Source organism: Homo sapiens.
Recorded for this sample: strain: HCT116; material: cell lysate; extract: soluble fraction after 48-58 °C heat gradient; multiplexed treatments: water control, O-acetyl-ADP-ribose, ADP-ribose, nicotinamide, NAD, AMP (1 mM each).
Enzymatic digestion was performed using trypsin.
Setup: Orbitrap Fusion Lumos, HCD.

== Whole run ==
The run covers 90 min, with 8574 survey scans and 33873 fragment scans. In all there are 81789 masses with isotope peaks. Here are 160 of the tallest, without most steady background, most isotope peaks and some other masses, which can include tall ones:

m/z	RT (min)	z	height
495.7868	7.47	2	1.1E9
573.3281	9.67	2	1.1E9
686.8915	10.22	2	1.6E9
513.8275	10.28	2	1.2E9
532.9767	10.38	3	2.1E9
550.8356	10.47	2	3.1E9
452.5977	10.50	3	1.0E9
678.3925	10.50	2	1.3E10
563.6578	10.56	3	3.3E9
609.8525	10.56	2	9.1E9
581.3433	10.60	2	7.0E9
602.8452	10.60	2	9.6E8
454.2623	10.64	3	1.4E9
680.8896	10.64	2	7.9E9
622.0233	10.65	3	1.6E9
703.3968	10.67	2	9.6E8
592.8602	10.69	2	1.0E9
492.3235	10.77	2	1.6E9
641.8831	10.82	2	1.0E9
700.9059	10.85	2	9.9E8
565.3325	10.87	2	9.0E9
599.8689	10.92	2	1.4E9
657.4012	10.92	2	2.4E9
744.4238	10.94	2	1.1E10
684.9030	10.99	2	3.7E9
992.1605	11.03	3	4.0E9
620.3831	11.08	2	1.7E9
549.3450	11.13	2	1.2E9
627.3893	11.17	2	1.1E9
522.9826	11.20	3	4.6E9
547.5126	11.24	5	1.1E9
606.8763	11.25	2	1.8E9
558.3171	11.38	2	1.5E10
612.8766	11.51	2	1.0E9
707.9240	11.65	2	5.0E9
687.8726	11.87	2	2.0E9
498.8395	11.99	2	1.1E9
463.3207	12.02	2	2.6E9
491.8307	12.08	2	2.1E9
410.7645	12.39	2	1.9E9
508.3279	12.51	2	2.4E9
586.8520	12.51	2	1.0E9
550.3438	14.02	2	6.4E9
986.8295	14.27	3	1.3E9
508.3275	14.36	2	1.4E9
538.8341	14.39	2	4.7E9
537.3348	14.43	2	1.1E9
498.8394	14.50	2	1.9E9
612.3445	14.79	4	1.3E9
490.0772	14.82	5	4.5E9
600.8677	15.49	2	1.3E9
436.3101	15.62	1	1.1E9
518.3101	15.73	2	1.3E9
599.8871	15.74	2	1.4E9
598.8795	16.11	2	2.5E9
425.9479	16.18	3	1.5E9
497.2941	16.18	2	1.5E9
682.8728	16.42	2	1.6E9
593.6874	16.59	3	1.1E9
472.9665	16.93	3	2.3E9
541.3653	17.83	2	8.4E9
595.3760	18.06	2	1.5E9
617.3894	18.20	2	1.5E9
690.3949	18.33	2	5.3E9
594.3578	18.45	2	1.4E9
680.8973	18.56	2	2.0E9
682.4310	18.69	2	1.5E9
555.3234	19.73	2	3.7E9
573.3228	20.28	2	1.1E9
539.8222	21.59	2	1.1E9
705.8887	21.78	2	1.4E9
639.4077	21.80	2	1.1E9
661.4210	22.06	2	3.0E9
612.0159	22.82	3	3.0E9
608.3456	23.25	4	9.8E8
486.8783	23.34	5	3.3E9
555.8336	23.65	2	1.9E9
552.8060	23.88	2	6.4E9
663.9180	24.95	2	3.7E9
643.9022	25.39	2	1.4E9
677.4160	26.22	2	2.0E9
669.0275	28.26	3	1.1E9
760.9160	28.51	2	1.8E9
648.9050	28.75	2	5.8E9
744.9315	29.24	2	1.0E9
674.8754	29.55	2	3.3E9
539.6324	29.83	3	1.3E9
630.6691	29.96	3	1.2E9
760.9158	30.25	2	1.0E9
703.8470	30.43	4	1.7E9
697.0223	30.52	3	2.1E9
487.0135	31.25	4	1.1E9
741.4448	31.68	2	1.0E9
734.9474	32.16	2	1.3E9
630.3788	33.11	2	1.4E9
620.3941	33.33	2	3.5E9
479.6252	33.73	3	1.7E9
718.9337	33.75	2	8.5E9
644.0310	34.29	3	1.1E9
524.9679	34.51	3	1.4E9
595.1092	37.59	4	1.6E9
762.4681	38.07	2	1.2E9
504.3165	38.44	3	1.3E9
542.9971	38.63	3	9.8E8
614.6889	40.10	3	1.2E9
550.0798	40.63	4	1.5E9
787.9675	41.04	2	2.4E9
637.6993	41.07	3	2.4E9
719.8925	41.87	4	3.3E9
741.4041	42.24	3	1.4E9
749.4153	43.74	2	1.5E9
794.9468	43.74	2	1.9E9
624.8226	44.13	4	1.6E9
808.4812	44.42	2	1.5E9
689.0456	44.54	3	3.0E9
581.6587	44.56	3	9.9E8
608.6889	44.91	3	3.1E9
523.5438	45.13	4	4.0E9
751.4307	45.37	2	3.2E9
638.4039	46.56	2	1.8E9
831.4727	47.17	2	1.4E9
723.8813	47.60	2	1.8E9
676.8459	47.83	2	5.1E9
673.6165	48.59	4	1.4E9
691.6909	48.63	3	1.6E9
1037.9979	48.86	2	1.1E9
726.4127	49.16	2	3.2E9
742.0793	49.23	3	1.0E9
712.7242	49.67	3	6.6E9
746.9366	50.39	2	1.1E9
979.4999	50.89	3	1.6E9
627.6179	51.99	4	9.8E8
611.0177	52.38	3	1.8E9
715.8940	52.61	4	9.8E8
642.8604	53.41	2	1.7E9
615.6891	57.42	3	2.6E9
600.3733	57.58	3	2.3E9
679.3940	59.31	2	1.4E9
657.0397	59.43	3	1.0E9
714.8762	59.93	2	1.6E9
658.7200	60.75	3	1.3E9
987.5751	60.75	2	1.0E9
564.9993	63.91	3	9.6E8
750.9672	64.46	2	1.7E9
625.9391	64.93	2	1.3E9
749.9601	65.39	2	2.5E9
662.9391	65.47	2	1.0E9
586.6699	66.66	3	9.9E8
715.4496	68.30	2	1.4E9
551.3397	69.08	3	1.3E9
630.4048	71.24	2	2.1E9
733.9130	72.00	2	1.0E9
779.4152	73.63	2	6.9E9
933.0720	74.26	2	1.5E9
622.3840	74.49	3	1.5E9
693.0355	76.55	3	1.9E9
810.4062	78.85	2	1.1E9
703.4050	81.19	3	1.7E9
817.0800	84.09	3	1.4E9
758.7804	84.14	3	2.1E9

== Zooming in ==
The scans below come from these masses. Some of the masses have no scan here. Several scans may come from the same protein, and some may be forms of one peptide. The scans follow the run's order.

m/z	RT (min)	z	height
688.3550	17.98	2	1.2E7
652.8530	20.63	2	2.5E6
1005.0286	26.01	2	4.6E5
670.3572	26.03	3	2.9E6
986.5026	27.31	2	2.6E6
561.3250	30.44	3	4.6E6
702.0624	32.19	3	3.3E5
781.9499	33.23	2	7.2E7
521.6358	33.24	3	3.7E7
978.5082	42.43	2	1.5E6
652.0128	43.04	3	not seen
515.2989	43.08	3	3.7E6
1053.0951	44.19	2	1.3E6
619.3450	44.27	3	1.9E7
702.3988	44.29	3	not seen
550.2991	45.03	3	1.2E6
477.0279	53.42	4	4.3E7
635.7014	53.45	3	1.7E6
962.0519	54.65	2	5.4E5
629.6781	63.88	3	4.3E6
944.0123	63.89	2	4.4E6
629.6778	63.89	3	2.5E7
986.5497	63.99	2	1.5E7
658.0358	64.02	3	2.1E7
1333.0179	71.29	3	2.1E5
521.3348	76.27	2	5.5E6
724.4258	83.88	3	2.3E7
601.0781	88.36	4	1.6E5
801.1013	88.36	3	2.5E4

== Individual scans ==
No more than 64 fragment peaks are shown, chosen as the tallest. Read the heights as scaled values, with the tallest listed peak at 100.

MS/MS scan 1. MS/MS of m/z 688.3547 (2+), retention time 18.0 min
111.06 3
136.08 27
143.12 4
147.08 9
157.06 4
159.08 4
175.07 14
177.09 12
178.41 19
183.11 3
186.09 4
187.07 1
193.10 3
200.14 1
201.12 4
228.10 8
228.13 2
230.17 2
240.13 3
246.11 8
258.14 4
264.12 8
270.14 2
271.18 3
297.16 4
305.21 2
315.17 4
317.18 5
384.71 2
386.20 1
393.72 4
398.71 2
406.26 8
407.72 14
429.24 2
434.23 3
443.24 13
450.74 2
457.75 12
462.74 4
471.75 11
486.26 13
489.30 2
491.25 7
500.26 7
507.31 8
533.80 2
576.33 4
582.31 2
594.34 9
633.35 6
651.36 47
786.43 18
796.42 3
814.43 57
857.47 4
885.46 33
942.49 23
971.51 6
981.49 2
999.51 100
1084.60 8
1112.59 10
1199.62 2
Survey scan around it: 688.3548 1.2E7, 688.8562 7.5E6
Fragment annotation: {"imm(Y)": 136.08, "int(SS-28)": 147.08, "int(SS-18)": 157.06, "y2-18": 159.08, "int(SS)": 175.07, "y2": 177.09, "int(LS-18)": 183.11, "int(AGG)": 186.09, "int(LS)": 201.12, "int(GGL)": 228.13, "int(GLS-18)": 240.13, "y3-18": 246.11, "int(GLS)": 258.14, "y3": 264.12, "whole tag": 305.21, "int(GGLS)": 315.17, "b1": 406.26, "b2-18": 489.30, "b2": 507.31, "b3-18": 576.33, "b3": 594.34, "b4-18": 633.35, "b4": 651.36, "a5": 786.43, "b5-18": 796.42, "b5": 814.43, "a6": 857.47, "b6": 885.46, "b7": 942.49, "a8": 971.51, "b8-18": 981.49, "b8": 999.51, "a9": 1084.60, "b9": 1112.59, "b10": 1199.62}
Rank 1: (+304.21)-TTSGYAGGLSSA
Certainty: very strong
Next best: n/a

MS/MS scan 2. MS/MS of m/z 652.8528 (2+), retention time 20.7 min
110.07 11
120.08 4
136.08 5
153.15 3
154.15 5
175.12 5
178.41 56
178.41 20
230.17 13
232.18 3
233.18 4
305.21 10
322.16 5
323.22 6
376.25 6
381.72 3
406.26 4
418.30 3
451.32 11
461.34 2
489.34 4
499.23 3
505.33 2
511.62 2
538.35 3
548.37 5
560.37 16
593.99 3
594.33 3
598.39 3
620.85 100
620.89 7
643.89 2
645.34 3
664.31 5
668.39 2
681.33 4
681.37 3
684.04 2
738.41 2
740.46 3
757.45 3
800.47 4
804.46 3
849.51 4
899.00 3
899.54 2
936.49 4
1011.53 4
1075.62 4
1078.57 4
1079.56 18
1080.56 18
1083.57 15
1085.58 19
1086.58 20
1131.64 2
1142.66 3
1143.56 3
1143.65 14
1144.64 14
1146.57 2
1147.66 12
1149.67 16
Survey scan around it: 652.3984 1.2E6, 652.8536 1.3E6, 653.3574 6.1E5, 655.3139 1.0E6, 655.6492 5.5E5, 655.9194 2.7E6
Fragment annotation: {"imm(Y)": 136.08, "y1": 175.12, "whole tag": 305.21, "b1": 376.25, "a2": 461.34, "b2": 489.34, "b3": 560.37, "p-64^2+": 620.85, "y5-64": 681.33, "b5-64": 740.46, "b5": 804.46}
Rank 1: (+304.21)-ALAPM(+15.99)YYR
Certainty: weak
Next best: n/a

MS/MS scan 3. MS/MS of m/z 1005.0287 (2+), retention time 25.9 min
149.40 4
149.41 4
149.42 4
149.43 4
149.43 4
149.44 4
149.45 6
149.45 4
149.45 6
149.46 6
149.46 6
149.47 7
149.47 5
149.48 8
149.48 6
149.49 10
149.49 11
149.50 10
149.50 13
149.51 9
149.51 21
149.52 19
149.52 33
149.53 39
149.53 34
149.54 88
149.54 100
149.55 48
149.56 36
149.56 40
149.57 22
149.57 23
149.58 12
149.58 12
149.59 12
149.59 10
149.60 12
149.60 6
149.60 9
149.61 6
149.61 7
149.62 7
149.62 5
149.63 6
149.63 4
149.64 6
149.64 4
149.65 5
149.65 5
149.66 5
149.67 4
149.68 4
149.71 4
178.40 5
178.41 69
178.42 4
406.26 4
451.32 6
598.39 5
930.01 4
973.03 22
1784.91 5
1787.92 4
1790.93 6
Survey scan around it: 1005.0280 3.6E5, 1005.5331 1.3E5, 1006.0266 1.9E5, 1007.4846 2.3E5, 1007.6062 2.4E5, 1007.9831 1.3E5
Fragment annotation: {"b1": 406.26, "y1": 451.32, "y2": 598.39, "p-64^2+": 973.03}
Rank 1: (+304.21)-TGTLTENNM(+15.99)EFK(+304.21)
Certainty: strong
Next best: n/a

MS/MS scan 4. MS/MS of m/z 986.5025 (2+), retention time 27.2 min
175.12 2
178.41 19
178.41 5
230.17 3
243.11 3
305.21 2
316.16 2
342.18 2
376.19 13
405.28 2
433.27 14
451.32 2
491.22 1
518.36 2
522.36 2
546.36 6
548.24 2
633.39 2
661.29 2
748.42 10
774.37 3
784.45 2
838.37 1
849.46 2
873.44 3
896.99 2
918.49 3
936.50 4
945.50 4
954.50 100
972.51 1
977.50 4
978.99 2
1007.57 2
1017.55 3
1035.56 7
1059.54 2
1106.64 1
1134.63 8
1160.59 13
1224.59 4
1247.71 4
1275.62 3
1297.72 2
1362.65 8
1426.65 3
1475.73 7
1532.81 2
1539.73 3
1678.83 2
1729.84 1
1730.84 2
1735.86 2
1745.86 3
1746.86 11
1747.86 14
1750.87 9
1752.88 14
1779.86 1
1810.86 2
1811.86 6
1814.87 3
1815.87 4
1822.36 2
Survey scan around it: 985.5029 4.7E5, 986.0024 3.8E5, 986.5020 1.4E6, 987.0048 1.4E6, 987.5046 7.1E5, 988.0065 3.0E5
Fragment annotation: {"y1": 175.12, "whole tag": 305.21, "y3": 376.19, "a1": 405.28, "b1": 433.27, "y4": 491.22, "a2": 518.36, "b2": 546.36, "b3": 633.39, "y6-64": 661.29, "b4": 748.42, "y7-64": 774.37, "y7": 838.37, "b5": 849.46, "y8-64": 873.44, "b6-18": 918.49, "b6": 936.50, "p-64^2+": 954.50, "y9-64": 972.51, "p-18^2+": 977.50, "a7": 1007.57, "b7-18": 1017.55, "b7": 1035.56, "y10-64": 1059.54, "a8": 1106.64, "b8": 1134.63, "y11-64": 1160.59, "y11": 1224.59, "b9": 1247.71, "y12-64": 1275.62, "y13-64": 1362.65, "y13": 1426.65, "y14-64": 1475.73, "b12-64": 1532.81, "y14": 1539.73, "b14-18": 1779.86}
Rank 1: (+304.21)-QISDTSVVLSM(+15.99)DNSR
Certainty: very strong
Next best: n/a

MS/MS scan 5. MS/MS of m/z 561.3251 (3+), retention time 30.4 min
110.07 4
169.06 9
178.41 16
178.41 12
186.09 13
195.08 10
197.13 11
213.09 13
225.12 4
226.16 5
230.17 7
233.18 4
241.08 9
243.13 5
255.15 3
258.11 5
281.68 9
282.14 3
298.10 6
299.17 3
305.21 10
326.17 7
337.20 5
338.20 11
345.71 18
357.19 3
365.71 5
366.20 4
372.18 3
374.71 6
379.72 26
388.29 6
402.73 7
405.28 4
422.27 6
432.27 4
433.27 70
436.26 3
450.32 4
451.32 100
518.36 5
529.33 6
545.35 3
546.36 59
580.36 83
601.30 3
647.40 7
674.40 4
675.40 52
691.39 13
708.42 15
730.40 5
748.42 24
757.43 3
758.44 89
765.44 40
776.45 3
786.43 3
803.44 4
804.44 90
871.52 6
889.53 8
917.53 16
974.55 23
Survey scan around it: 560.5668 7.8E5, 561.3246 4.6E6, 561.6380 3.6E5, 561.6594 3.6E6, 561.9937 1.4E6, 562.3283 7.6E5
Fragment annotation: {"int(GQ)": 186.09, "int(LE-18)": 225.12, "y1^2+": 226.16, "int(LE)": 243.13, "int(QE)": 258.11, "y2-18^2+": 281.68, "int(LGQ)": 299.17, "whole tag": 305.21, "y3-18^2+": 345.71, "int(LET(+27.99))": 372.18, "y4-17^2+": 374.71, "a1": 405.28, "b1": 433.27, "y1": 451.32, "a2": 518.36, "b2-17": 529.33, "b2": 546.36, "y2": 580.36, "a3": 647.40, "b3": 675.40, "y3-17": 691.39, "y3": 708.42, "y4-17": 748.42, "y4": 765.44, "a4": 776.45, "b4-18": 786.43, "b4": 804.44, "a5": 889.53, "b5": 917.53, "b6": 974.55}
Rank 1: (+304.21)-QLET(+27.99)LGQEK(+304.21)
Certainty: strong
Next best: n/a

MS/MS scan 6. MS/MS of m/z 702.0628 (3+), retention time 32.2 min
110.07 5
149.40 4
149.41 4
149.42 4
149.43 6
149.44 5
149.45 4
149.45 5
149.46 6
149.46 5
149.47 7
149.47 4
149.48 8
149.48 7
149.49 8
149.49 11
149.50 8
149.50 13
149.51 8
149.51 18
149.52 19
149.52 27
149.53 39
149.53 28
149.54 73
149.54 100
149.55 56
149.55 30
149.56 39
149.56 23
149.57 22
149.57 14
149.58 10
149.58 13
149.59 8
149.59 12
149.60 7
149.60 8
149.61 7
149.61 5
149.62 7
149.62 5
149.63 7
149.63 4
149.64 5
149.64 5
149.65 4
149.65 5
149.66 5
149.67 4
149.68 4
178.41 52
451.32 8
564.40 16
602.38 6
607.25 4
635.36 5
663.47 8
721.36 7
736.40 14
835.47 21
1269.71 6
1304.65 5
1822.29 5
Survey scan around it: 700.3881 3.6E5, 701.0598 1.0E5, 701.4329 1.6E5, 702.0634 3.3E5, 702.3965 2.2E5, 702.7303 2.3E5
Fragment annotation: {"imm(H)": 110.07, "y1": 451.32, "y2": 564.40, "y8^2+": 635.36, "y3": 663.47, "b10^2+": 721.36, "b4": 736.40, "b5": 835.47, "y8": 1269.71, "b9": 1304.65}
Rank 1: (+304.21)-C(+57.02)SLAVPQDEHVIK(+304.21)
Certainty: strong
Next best: n/a

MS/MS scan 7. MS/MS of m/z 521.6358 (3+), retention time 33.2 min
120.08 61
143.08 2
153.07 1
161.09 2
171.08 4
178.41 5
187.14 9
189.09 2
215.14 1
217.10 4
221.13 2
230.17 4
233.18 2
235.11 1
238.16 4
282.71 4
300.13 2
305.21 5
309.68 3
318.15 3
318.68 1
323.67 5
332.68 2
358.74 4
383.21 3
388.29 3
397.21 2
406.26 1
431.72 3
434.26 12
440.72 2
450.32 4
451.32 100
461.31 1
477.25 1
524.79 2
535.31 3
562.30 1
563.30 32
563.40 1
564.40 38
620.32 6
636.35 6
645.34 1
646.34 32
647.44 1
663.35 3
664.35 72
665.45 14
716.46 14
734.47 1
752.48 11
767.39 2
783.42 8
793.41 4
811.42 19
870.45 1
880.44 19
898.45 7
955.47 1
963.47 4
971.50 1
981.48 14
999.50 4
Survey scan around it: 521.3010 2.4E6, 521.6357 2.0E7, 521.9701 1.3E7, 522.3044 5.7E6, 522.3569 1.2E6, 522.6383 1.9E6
Fragment annotation: {"imm(F)": 120.08, "int(ST-28)": 161.09, "int(ST-18)": 171.08, "int(TL-28)": 187.14, "int(ST)": 189.09, "int(TL)": 215.14, "int(FS-18)": 217.10, "int(FS)": 235.11, "y2^2+": 282.71, "whole tag": 305.21, "a1": 406.26, "b1": 434.26, "y1": 451.32, "a2": 535.31, "b2": 563.30, "y2": 564.40, "a3": 636.35, "b3-18": 646.34, "y3-18": 647.44, "b3": 664.35, "y3": 665.45, "y4-18": 734.47, "y4": 752.48, "a4": 783.42, "b4-18": 793.41, "b4": 811.42, "a5": 870.45, "b5-18": 880.44, "b5": 898.45, "a6": 971.50, "b6-18": 981.48, "b6": 999.50}
Rank 1: (+304.21)-EETFSTLK(+304.21)
Certainty: very strong
Next best: n/a

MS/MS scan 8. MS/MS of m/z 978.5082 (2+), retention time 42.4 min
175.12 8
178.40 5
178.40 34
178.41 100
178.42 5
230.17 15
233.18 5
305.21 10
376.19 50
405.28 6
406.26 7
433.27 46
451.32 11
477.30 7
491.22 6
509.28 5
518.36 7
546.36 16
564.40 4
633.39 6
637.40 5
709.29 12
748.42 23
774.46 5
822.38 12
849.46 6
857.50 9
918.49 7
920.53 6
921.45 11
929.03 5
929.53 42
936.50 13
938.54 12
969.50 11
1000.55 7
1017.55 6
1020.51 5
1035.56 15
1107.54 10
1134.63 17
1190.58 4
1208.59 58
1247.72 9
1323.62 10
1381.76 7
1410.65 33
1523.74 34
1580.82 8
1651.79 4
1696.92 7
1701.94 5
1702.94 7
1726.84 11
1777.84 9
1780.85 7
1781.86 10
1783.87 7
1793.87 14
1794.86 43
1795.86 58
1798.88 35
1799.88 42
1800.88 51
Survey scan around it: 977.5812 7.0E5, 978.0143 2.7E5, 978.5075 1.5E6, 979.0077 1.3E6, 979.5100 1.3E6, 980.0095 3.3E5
Against scan 4, the neutral mass is about 15.99 Da lighter. The peaks in common include that scan's b5, b6, b7, b8, b9, y1, y3 and y4. Shifted by that mass: scan 4's y7 to 822.38, y11 to 1208.59, y13 to 1410.65, y14 to 1523.74.
Fragment annotation: {"y1": 175.12, "whole tag": 305.21, "y3": 376.19, "a1": 405.28, "b1": 433.27, "y4": 491.22, "a2": 518.36, "b2": 546.36, "b3": 633.39, "y6": 709.29, "b4": 748.42, "y7": 822.38, "b5": 849.46, "b6-18": 918.49, "y8": 921.45, "b6": 936.50, "p-18^2+": 969.50, "b7-18": 1017.55, "y9": 1020.51, "b7": 1035.56, "y10": 1107.54, "b8": 1134.63, "y11-18": 1190.58, "y11": 1208.59, "b9": 1247.72, "y12": 1323.62, "y13": 1410.65, "y14": 1523.74, "b12": 1580.82}
Rank 1: (+304.21)-QISDTSVVLSMDNSR
Certainty: very strong
Next best: n/a

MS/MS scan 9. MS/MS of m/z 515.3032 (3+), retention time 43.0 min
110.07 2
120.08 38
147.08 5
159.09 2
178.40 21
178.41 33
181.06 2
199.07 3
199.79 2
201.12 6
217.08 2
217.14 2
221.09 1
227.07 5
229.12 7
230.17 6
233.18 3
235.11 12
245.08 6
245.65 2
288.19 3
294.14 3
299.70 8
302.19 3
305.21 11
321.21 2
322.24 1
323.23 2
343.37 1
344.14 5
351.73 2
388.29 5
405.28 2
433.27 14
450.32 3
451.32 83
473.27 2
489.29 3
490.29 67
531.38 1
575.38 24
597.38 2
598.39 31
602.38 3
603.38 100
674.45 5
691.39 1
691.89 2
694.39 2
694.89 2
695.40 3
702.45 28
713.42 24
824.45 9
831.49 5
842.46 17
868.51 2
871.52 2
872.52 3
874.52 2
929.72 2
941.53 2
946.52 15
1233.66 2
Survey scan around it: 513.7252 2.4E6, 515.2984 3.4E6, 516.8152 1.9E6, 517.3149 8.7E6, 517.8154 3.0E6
Fragment annotation: {"imm(F)": 120.08, "int(VE-28)": 201.12, "int(ED-28)": 217.08, "int(ED-18)": 227.07, "int(VE)": 229.12, "int(ED)": 245.08, "y2^2+": 299.70, "whole tag": 305.21, "int(VED)": 344.14, "a1": 405.28, "b1": 433.27, "y1": 451.32, "b2-17": 473.27, "b2": 490.29, "a3": 575.38, "y2": 598.39, "b3": 603.38, "a4": 674.45, "b4": 702.45, "y3": 713.42, "y4-18": 824.45, "b5": 831.49, "y4": 842.46, "y5": 941.53, "b6": 946.52}
Rank 1: (+304.21)-QGLVEDFK(+304.21)
Certainty: very strong
Next best: n/a

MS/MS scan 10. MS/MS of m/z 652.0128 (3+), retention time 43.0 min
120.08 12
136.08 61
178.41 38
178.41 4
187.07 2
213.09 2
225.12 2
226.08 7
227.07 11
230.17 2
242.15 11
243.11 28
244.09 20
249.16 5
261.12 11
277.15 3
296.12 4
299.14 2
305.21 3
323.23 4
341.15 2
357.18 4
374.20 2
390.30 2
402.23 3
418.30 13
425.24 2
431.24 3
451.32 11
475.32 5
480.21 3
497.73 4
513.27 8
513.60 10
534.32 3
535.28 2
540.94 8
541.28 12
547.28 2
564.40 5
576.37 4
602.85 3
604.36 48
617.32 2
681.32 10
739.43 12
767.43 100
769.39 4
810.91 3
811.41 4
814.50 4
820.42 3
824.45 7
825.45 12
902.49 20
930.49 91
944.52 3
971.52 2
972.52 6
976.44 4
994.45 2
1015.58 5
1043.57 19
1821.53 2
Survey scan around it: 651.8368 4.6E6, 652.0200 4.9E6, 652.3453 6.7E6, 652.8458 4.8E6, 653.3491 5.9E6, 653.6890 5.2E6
Fragment annotation: no ion series assigned
Rank 1: no confident match

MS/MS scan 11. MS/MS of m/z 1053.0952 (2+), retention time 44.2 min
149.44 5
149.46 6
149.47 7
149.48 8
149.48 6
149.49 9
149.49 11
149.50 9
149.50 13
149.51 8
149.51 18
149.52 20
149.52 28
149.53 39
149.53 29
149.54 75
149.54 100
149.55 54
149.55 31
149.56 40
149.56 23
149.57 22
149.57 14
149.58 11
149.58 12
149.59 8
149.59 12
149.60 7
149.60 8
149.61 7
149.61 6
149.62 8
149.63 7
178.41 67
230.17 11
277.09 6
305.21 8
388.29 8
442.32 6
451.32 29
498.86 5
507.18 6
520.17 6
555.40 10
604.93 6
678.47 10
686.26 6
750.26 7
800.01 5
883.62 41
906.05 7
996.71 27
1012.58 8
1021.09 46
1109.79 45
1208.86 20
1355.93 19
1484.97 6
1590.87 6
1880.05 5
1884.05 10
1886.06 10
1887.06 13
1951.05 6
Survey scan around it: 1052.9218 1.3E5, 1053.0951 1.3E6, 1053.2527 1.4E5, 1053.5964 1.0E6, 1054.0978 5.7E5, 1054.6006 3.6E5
Fragment annotation: {"whole tag": 305.21, "y1": 451.32, "b4": 507.18, "y6^2+": 678.47, "b6-64": 686.26, "b6": 750.26, "y8^2+": 800.01, "y2": 883.62, "y3": 996.71, "p-64^2+": 1021.09, "y4": 1109.79, "y5": 1208.86, "y6": 1355.93, "y7": 1484.97, "b11-64": 1590.87}
Rank 1: TEM(+15.99)ENEFVLIK(+304.21)K(+304.21)
Certainty: very strong
Next best: n/a

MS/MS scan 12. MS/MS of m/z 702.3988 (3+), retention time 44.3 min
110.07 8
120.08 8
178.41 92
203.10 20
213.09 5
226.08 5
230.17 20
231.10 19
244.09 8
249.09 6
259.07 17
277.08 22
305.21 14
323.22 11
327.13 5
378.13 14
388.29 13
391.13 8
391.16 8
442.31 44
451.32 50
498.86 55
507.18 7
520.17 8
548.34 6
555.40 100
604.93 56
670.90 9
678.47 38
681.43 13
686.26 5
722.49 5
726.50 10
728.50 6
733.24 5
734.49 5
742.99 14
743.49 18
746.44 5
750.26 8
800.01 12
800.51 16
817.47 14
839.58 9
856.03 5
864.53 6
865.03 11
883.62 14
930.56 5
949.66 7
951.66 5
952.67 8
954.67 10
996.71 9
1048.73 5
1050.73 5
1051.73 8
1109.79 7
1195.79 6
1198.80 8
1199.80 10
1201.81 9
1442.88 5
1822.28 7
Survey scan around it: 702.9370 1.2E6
Same neutral mass as scan 11, in a different charge state and at about the same time. The peaks in common include that scan's b4, b6, y1, y2, y3, y4, y6^2+ and y8^2+.
Fragment annotation: {"imm(F)": 120.08, "a2": 203.10, "b2-18": 213.09, "int(EN-18)": 226.08, "b2": 231.10, "int(EN)": 244.09, "int(EM(+15.99)-28)": 249.09, "int(EM(+15.99)-18)": 259.07, "int(EM(+15.99))": 277.08, "whole tag": 305.21, "b3": 378.13, "int(M(+15.99)EN)": 391.13, "int(NEF)": 391.16, "y2^2+": 442.31, "y1": 451.32, "y3^2+": 498.86, "b4": 507.18, "int(EM(+15.99)EN)": 520.17, "y4^2+": 555.40, "y5^2+": 604.93, "y6^2+": 678.47, "b6-64": 686.26, "b6-17": 733.24, "y7^2+": 742.99, "y7^2+ M+1": 743.49, "b6": 750.26, "y8^2+": 800.01, "y8^2+ M+1": 800.51, "y9^2+": 864.53, "y9^2+ M+1": 865.03, "y2": 883.62, "y3": 996.71, "y4": 1109.79}
Rank 1: TEM(+15.99)ENEFVLIK(+304.21)K(+304.21)
Certainty: very strong
Next best: n/a

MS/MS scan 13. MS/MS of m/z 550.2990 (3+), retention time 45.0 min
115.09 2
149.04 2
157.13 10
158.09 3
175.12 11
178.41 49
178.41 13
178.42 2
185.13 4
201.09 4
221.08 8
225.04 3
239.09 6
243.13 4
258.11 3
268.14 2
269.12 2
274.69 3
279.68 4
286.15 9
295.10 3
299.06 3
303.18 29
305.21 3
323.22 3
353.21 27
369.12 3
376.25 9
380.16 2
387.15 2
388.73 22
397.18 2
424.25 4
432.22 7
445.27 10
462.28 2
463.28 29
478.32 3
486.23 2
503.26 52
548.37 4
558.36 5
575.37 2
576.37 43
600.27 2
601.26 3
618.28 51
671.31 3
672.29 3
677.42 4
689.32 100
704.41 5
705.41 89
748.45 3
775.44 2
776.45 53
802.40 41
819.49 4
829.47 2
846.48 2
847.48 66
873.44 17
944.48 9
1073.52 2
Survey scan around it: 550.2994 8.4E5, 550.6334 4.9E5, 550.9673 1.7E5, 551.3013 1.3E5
Fragment annotation: {"int(AI-28)": 157.13, "y1-17": 158.09, "y1": 175.12, "int(AI)": 185.13, "int(EA)": 201.09, "int(LE)": 243.13, "int(EQ)": 258.11, "y2-17": 286.15, "y2": 303.18, "whole tag": 305.21, "b1": 376.25, "int(ADAE)": 387.15, "y3": 432.22, "b2-18": 445.27, "b2": 463.28, "y4-17": 486.23, "y4": 503.26, "a3": 548.37, "b3-18": 558.36, "b3": 576.37, "y5-18": 600.27, "y5-17": 601.26, "y5": 618.28, "y6-18": 671.31, "y6-17": 672.29, "a4": 677.42, "y6": 689.32, "b4": 705.41, "a5": 748.45, "b5": 776.45, "y7": 802.40, "a6": 819.49, "b6-18": 829.47, "b6": 847.48, "y8": 873.44, "y9": 944.48, "y10": 1073.52}
Rank 1: (+304.21)-ASLEAAIADAEQR
Certainty: very strong
Next best: n/a

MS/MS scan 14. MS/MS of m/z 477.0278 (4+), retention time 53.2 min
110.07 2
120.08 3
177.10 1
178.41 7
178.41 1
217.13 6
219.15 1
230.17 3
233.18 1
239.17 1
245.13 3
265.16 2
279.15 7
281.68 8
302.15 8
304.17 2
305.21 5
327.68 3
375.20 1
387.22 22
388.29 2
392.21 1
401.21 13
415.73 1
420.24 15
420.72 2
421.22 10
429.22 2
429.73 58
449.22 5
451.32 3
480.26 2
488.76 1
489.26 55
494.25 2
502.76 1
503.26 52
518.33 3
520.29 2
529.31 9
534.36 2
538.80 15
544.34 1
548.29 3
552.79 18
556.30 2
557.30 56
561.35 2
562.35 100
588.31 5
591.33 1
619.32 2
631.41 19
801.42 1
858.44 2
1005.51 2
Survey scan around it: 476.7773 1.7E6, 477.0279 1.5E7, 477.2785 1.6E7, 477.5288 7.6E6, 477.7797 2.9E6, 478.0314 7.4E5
Fragment annotation: {"imm(H)": 110.07, "imm(F)": 120.08, "int(PF-28)": 217.13, "int(PF)": 245.13, "b2^2+": 279.15, "int(PFG)": 302.15, "int(GFV)": 304.17, "whole tag": 305.21, "b3^2+": 327.68, "int(GFVA)": 375.20, "b4-18^2+": 392.21, "b4^2+": 401.21, "b1": 420.24, "b5-18^2+": 420.72, "b5^2+": 429.73, "int(PFGF)": 449.22, "y1": 451.32, "b6-18^2+": 494.25, "b6^2+": 503.26, "a2": 529.31, "y2": 534.36, "int(PFGFV)": 548.29, "b7^2+": 552.79, "b2": 557.30, "b8^2+": 588.31, "int(PFGFVA)": 619.32, "y3": 631.41, "b4": 801.42, "b5": 858.44, "b6": 1005.51}
Rank 1: (+304.21)-DHPFGFVAVPT(-18.01)K(+304.21)
Certainty: strong
Next best: n/a

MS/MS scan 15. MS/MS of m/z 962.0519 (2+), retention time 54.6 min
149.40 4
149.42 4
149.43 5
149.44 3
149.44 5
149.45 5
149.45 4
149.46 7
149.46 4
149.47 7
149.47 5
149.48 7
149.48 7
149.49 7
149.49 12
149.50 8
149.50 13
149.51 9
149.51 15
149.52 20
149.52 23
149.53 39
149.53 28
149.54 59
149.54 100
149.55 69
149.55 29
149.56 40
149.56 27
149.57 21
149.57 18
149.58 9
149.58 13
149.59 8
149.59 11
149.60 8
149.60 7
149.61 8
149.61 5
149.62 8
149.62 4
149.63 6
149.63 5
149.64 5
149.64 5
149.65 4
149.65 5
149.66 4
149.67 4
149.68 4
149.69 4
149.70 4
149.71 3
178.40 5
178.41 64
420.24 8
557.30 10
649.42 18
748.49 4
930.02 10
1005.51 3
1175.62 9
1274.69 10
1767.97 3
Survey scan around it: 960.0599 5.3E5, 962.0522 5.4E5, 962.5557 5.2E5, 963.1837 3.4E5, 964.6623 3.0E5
Compared with scan 14, the neutral mass is about 18.01 Da heavier. The peaks in common include that scan's b1, b2 and b6. Shifted by that mass: that scan's y3 to 649.42.
Fragment annotation: {"b1": 420.24, "b2": 557.30, "y3": 649.42, "y4": 748.49, "b6": 1005.51, "b8": 1175.62, "b9": 1274.69}
Rank 1: (+304.21)-DHPFGFVAVPTK(+304.21)
Certainty: strong
Next best: n/a

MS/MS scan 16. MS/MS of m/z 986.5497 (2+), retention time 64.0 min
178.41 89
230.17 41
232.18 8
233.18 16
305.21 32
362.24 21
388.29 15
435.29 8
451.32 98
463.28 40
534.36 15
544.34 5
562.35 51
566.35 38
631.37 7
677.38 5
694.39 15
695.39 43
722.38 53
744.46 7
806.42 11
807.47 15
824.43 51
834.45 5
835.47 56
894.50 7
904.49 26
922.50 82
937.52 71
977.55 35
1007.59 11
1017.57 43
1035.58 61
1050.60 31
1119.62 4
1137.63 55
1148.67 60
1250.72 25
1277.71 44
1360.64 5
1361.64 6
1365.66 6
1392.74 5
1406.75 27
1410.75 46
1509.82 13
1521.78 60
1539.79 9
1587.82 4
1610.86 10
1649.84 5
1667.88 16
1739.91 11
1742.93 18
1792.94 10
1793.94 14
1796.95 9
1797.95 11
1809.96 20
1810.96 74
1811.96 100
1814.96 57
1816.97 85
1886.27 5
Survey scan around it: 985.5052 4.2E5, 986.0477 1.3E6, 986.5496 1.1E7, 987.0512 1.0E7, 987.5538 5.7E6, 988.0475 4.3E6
Fragment annotation: {"whole tag": 305.21, "b1": 362.24, "a2": 435.29, "y1": 451.32, "b2": 463.28, "a3": 534.36, "b3-18": 544.34, "b3": 562.35, "y2": 566.35, "y3-18": 677.38, "a4": 694.39, "y3": 695.39, "b4": 722.38, "y4-18": 806.42, "a5": 807.47, "y4": 824.43, "b5": 835.47, "a6": 894.50, "b6-18": 904.49, "b6": 922.50, "y5": 937.52, "p-18^2+": 977.55, "a7": 1007.59, "b7-18": 1017.57, "b7": 1035.58, "y6": 1050.60, "y7-18": 1119.62, "y7": 1137.63, "b8": 1148.67, "y8": 1250.72, "b9": 1277.71, "y9-18": 1392.74, "b10": 1406.75, "y9": 1410.75, "y10": 1509.82, "b11": 1521.78, "y11": 1610.86}
Rank 1: (+304.21)-GTVC(+57.02)LSILEEDK(+304.21)
Certainty: very strong
Next best: n/a

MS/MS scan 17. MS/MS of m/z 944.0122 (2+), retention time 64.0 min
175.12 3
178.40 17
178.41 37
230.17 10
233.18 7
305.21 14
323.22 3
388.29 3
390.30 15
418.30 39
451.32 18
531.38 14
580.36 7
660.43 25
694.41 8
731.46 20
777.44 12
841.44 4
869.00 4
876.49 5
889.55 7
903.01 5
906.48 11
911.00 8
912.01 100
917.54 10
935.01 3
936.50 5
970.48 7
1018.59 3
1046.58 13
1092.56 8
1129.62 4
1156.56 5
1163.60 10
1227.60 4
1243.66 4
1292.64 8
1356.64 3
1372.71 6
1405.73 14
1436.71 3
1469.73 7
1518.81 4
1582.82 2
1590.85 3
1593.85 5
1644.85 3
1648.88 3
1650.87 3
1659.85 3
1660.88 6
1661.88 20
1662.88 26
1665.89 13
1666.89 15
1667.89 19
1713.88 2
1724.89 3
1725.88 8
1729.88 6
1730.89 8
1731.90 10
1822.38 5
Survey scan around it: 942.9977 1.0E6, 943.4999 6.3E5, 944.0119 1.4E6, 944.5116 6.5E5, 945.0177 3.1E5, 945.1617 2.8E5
Fragment annotation: {"whole tag": 305.21, "a1": 390.30, "b1": 418.30, "y1": 451.32, "b2": 531.38, "y2": 580.36, "b3": 660.43, "y3": 694.41, "b4": 731.46, "y4-64": 777.44, "y4": 841.44, "a5": 889.55, "y5-64": 906.48, "p-64^2+": 912.01, "b5": 917.54, "p-18^2+": 935.01, "y5": 970.48, "a6": 1018.59, "b6": 1046.58, "y6-64": 1092.56, "b7-64": 1129.62, "y6": 1156.56, "y7-64": 1163.60, "y7": 1227.60, "b8-64": 1243.66, "y8-64": 1292.64, "y8": 1356.64, "b9-64": 1372.71, "y9-64": 1405.73, "b9": 1436.71, "y9": 1469.73}
Rank 1: (+304.21)-ILEAWEM(+15.99)NEK(+304.21)
Certainty: very strong
Next best: n/a

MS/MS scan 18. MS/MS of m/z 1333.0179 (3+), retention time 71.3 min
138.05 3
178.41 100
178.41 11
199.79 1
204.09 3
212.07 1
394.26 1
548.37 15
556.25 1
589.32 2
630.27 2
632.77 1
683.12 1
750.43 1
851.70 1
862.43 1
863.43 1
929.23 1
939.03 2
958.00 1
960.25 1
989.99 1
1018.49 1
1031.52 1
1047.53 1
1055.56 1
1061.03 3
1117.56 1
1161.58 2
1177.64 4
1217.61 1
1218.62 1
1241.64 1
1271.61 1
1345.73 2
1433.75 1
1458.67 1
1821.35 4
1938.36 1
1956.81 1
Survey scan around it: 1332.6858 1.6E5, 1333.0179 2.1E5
Fragment annotation: {"y2": 548.37, "y9^2+": 589.32, "y4": 750.43, "b6": 1018.49, "b16-17^2+": 1031.52, "b7": 1117.56, "y9": 1177.64, "b19^2+": 1217.61, "y22-18^2+": 1241.64, "y11": 1345.73}
Rank 1: (+304.21)-FGAYM(+15.99)QVHIQNDGPVTIELESPAPGTATSDPK(+304.21) at M+2
Certainty: very weak
Next best: (+304.21)-FGAYM(+15.99)QVHIQN(+0.98)DGPVTIELESPAPGTATSDPK(+304.21) at M+1 (very weak); (+304.21)-FGAYM(+15.99)QVHIQ(+0.98)NDGPVTIELESPAPGTATSDPK(+304.21) at M+1 (very weak)
Deamidation and a 13C precursor both add about 1 Da.

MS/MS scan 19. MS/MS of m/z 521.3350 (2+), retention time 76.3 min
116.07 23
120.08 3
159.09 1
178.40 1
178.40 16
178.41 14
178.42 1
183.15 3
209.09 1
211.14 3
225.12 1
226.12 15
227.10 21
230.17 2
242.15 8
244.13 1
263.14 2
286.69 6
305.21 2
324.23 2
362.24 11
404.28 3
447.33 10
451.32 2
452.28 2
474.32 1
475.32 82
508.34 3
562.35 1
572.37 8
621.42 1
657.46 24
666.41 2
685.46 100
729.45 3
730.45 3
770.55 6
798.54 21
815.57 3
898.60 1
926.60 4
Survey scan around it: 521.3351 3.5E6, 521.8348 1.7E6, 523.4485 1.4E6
Fragment annotation: {"y1": 116.07, "int(LP-28)": 183.15, "int(LP)": 211.14, "y2-18": 226.12, "y2-17": 227.10, "int(LQ)": 242.15, "y2": 244.13, "whole tag": 305.21, "int(LPL)": 324.23, "b1": 362.24, "a2": 447.33, "y4-18": 452.28, "b2": 475.32, "b3": 572.37, "a4": 657.46, "b4": 685.46, "a5": 770.55, "b5": 798.54, "a6": 898.60, "b6": 926.60}
Rank 1: (+304.21)-GLPLLQP
Certainty: moderate
Next best: (+304.21)-GIPLLQP (very weak)
Mass alone cannot separate the I and L versions.

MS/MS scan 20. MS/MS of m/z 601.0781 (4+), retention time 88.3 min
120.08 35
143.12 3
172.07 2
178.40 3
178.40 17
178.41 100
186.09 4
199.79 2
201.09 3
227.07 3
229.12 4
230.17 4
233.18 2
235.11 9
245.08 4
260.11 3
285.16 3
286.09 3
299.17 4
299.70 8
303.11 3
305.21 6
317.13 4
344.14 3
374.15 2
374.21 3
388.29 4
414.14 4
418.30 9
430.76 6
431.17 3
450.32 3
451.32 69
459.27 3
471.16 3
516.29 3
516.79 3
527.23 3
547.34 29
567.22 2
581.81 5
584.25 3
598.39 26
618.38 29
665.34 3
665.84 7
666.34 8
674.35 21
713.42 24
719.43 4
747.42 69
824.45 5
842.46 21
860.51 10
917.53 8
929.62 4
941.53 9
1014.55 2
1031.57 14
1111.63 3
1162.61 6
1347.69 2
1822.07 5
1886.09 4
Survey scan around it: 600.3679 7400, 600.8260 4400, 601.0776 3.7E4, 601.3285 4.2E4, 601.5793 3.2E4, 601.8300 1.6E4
Relative to scan 9, this peptide measures about 857.40 Da heavier. Recurring here: that scan's y1, y2, y2^2+, y3, y4 and y5. Moved by the same mass: that scan's b2 to 1347.69 (b10 here).
Fragment annotation: {"imm(F)": 120.08, "int(GN)": 172.07, "int(QG)": 186.09, "int(EA)": 201.09, "int(ED-18)": 227.07, "int(VE)": 229.12, "int(ED)": 245.08, "int(MQ)": 260.11, "int(LGN)": 285.16, "int(QGL)": 299.17, "y2^2+": 299.70, "int(GNM)": 303.11, "whole tag": 305.21, "int(MQG)": 317.13, "int(VED)": 344.14, "int(NMQ)": 374.15, "b1": 418.30, "int(GNMQ)": 431.17, "y1": 451.32, "b2": 547.34, "y2": 598.39, "b3": 618.38, "y3": 713.42, "a4": 719.43, "b4": 747.42, "y4-18": 824.45, "y4": 842.46, "b5": 860.51, "b6": 917.53, "y5": 941.53, "b7-17": 1014.55, "b7": 1031.57, "y7": 1111.63, "b8": 1162.61, "b10": 1347.69}
Rank 1: (+304.21)-LEAELGNMQGLVEDFK(+304.21)
Certainty: very strong
Next best: n/a

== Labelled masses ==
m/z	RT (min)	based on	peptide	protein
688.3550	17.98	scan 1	(+304.21)-TTSGYAGGLSSA	KRT8 (or a close relative)
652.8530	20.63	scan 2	(+304.21)-ALAPM(+15.99)YYR (uncertain)	RAB22A, if the peptide is right
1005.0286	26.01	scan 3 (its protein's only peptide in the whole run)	(+304.21)-TGTLTENNM(+15.99)EFK(+304.21)	ATP11A (rests on one peptide)
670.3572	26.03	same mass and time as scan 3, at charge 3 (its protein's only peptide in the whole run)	(+304.21)-TGTLTENNM(+15.99)EFK(+304.21)	ATP11A (rests on one peptide)
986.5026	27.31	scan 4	(+304.21)-QISDTSVVLSM(+15.99)DNSR	KRT8 (or a close relative)
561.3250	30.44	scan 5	(+304.21)-QLET(+27.99)LGQEK(+304.21)	KRT8 (or a close relative)
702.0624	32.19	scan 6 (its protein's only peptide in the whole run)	(+304.21)-C(+57.02)SLAVPQDEHVIK(+304.21)	ZC3H7A (rests on one peptide)
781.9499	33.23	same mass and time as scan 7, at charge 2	(+304.21)-EETFSTLK(+304.21)	RAB22A
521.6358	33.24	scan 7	(+304.21)-EETFSTLK(+304.21)	RAB22A
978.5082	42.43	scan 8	(+304.21)-QISDTSVVLSMDNSR	KRT8 (or a close relative)
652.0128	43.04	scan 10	unassigned	-
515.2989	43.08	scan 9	(+304.21)-QGLVEDFK(+304.21)	KRT8 (or a close relative)
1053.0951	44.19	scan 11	TEM(+15.99)ENEFVLIK(+304.21)K(+304.21)	KRT8 (or a close relative)
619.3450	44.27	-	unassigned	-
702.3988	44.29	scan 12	TEM(+15.99)ENEFVLIK(+304.21)K(+304.21)	KRT8 (or a close relative)
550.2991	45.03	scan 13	(+304.21)-ASLEAAIADAEQR	KRT8 (or a close relative)
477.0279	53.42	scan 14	(+304.21)-DHPFGFVAVPT(-18.01)K(+304.21)	UBE2I
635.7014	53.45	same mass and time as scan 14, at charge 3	(+304.21)-DHPFGFVAVPT(-18.01)K(+304.21)	UBE2I
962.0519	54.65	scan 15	(+304.21)-DHPFGFVAVPTK(+304.21)	UBE2I
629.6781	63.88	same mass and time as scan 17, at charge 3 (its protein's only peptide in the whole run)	(+304.21)-ILEAWEM(+15.99)NEK(+304.21)	PPP6R3 (rests on one peptide)
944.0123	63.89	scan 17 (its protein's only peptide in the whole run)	(+304.21)-ILEAWEM(+15.99)NEK(+304.21)	PPP6R3 (rests on one peptide)
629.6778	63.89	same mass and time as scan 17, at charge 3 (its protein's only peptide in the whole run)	(+304.21)-ILEAWEM(+15.99)NEK(+304.21)	PPP6R3 (rests on one peptide)
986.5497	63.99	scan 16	(+304.21)-GTVC(+57.02)LSILEEDK(+304.21)	UBE2I
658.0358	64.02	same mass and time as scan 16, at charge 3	(+304.21)-GTVC(+57.02)LSILEEDK(+304.21)	UBE2I
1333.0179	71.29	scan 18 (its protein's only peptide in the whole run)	(+304.21)-FGAYM(+15.99)QVHIQNDGPVTIELESPAPGTATSDPK(+304.21) at M+2 (only a guess)	DTD1, if the peptide is right (rests on one peptide)
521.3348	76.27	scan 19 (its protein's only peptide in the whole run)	(+304.21)-GLPLLQP (I or L uncertain)	SELENON (or a close relative) (rests on one peptide)
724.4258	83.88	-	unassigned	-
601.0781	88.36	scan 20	(+304.21)-LEAELGNMQGLVEDFK(+304.21)	KRT8 (or a close relative)
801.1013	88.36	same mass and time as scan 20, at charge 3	(+304.21)-LEAELGNMQGLVEDFK(+304.21)	KRT8 (or a close relative)

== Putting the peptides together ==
- Scans 1, 4, 5, 8, 9, 11, 12, 13 and 20: 7 peptides of Keratin, type II cytoskeletal 8 (KRT8, P05787). These scans cover residues 150-158, 161-176, 187-198, 238-252, 329-341 and 415-426 of its 483 residues. 1 of the peptides could also come from a close relative.
- Scans 14, 15 and 16: 2 peptides of SUMO-conjugating enzyme UBC9 (UBE2I, P63279). These scans cover residues 19-30 and 90-101 of its 158 residues.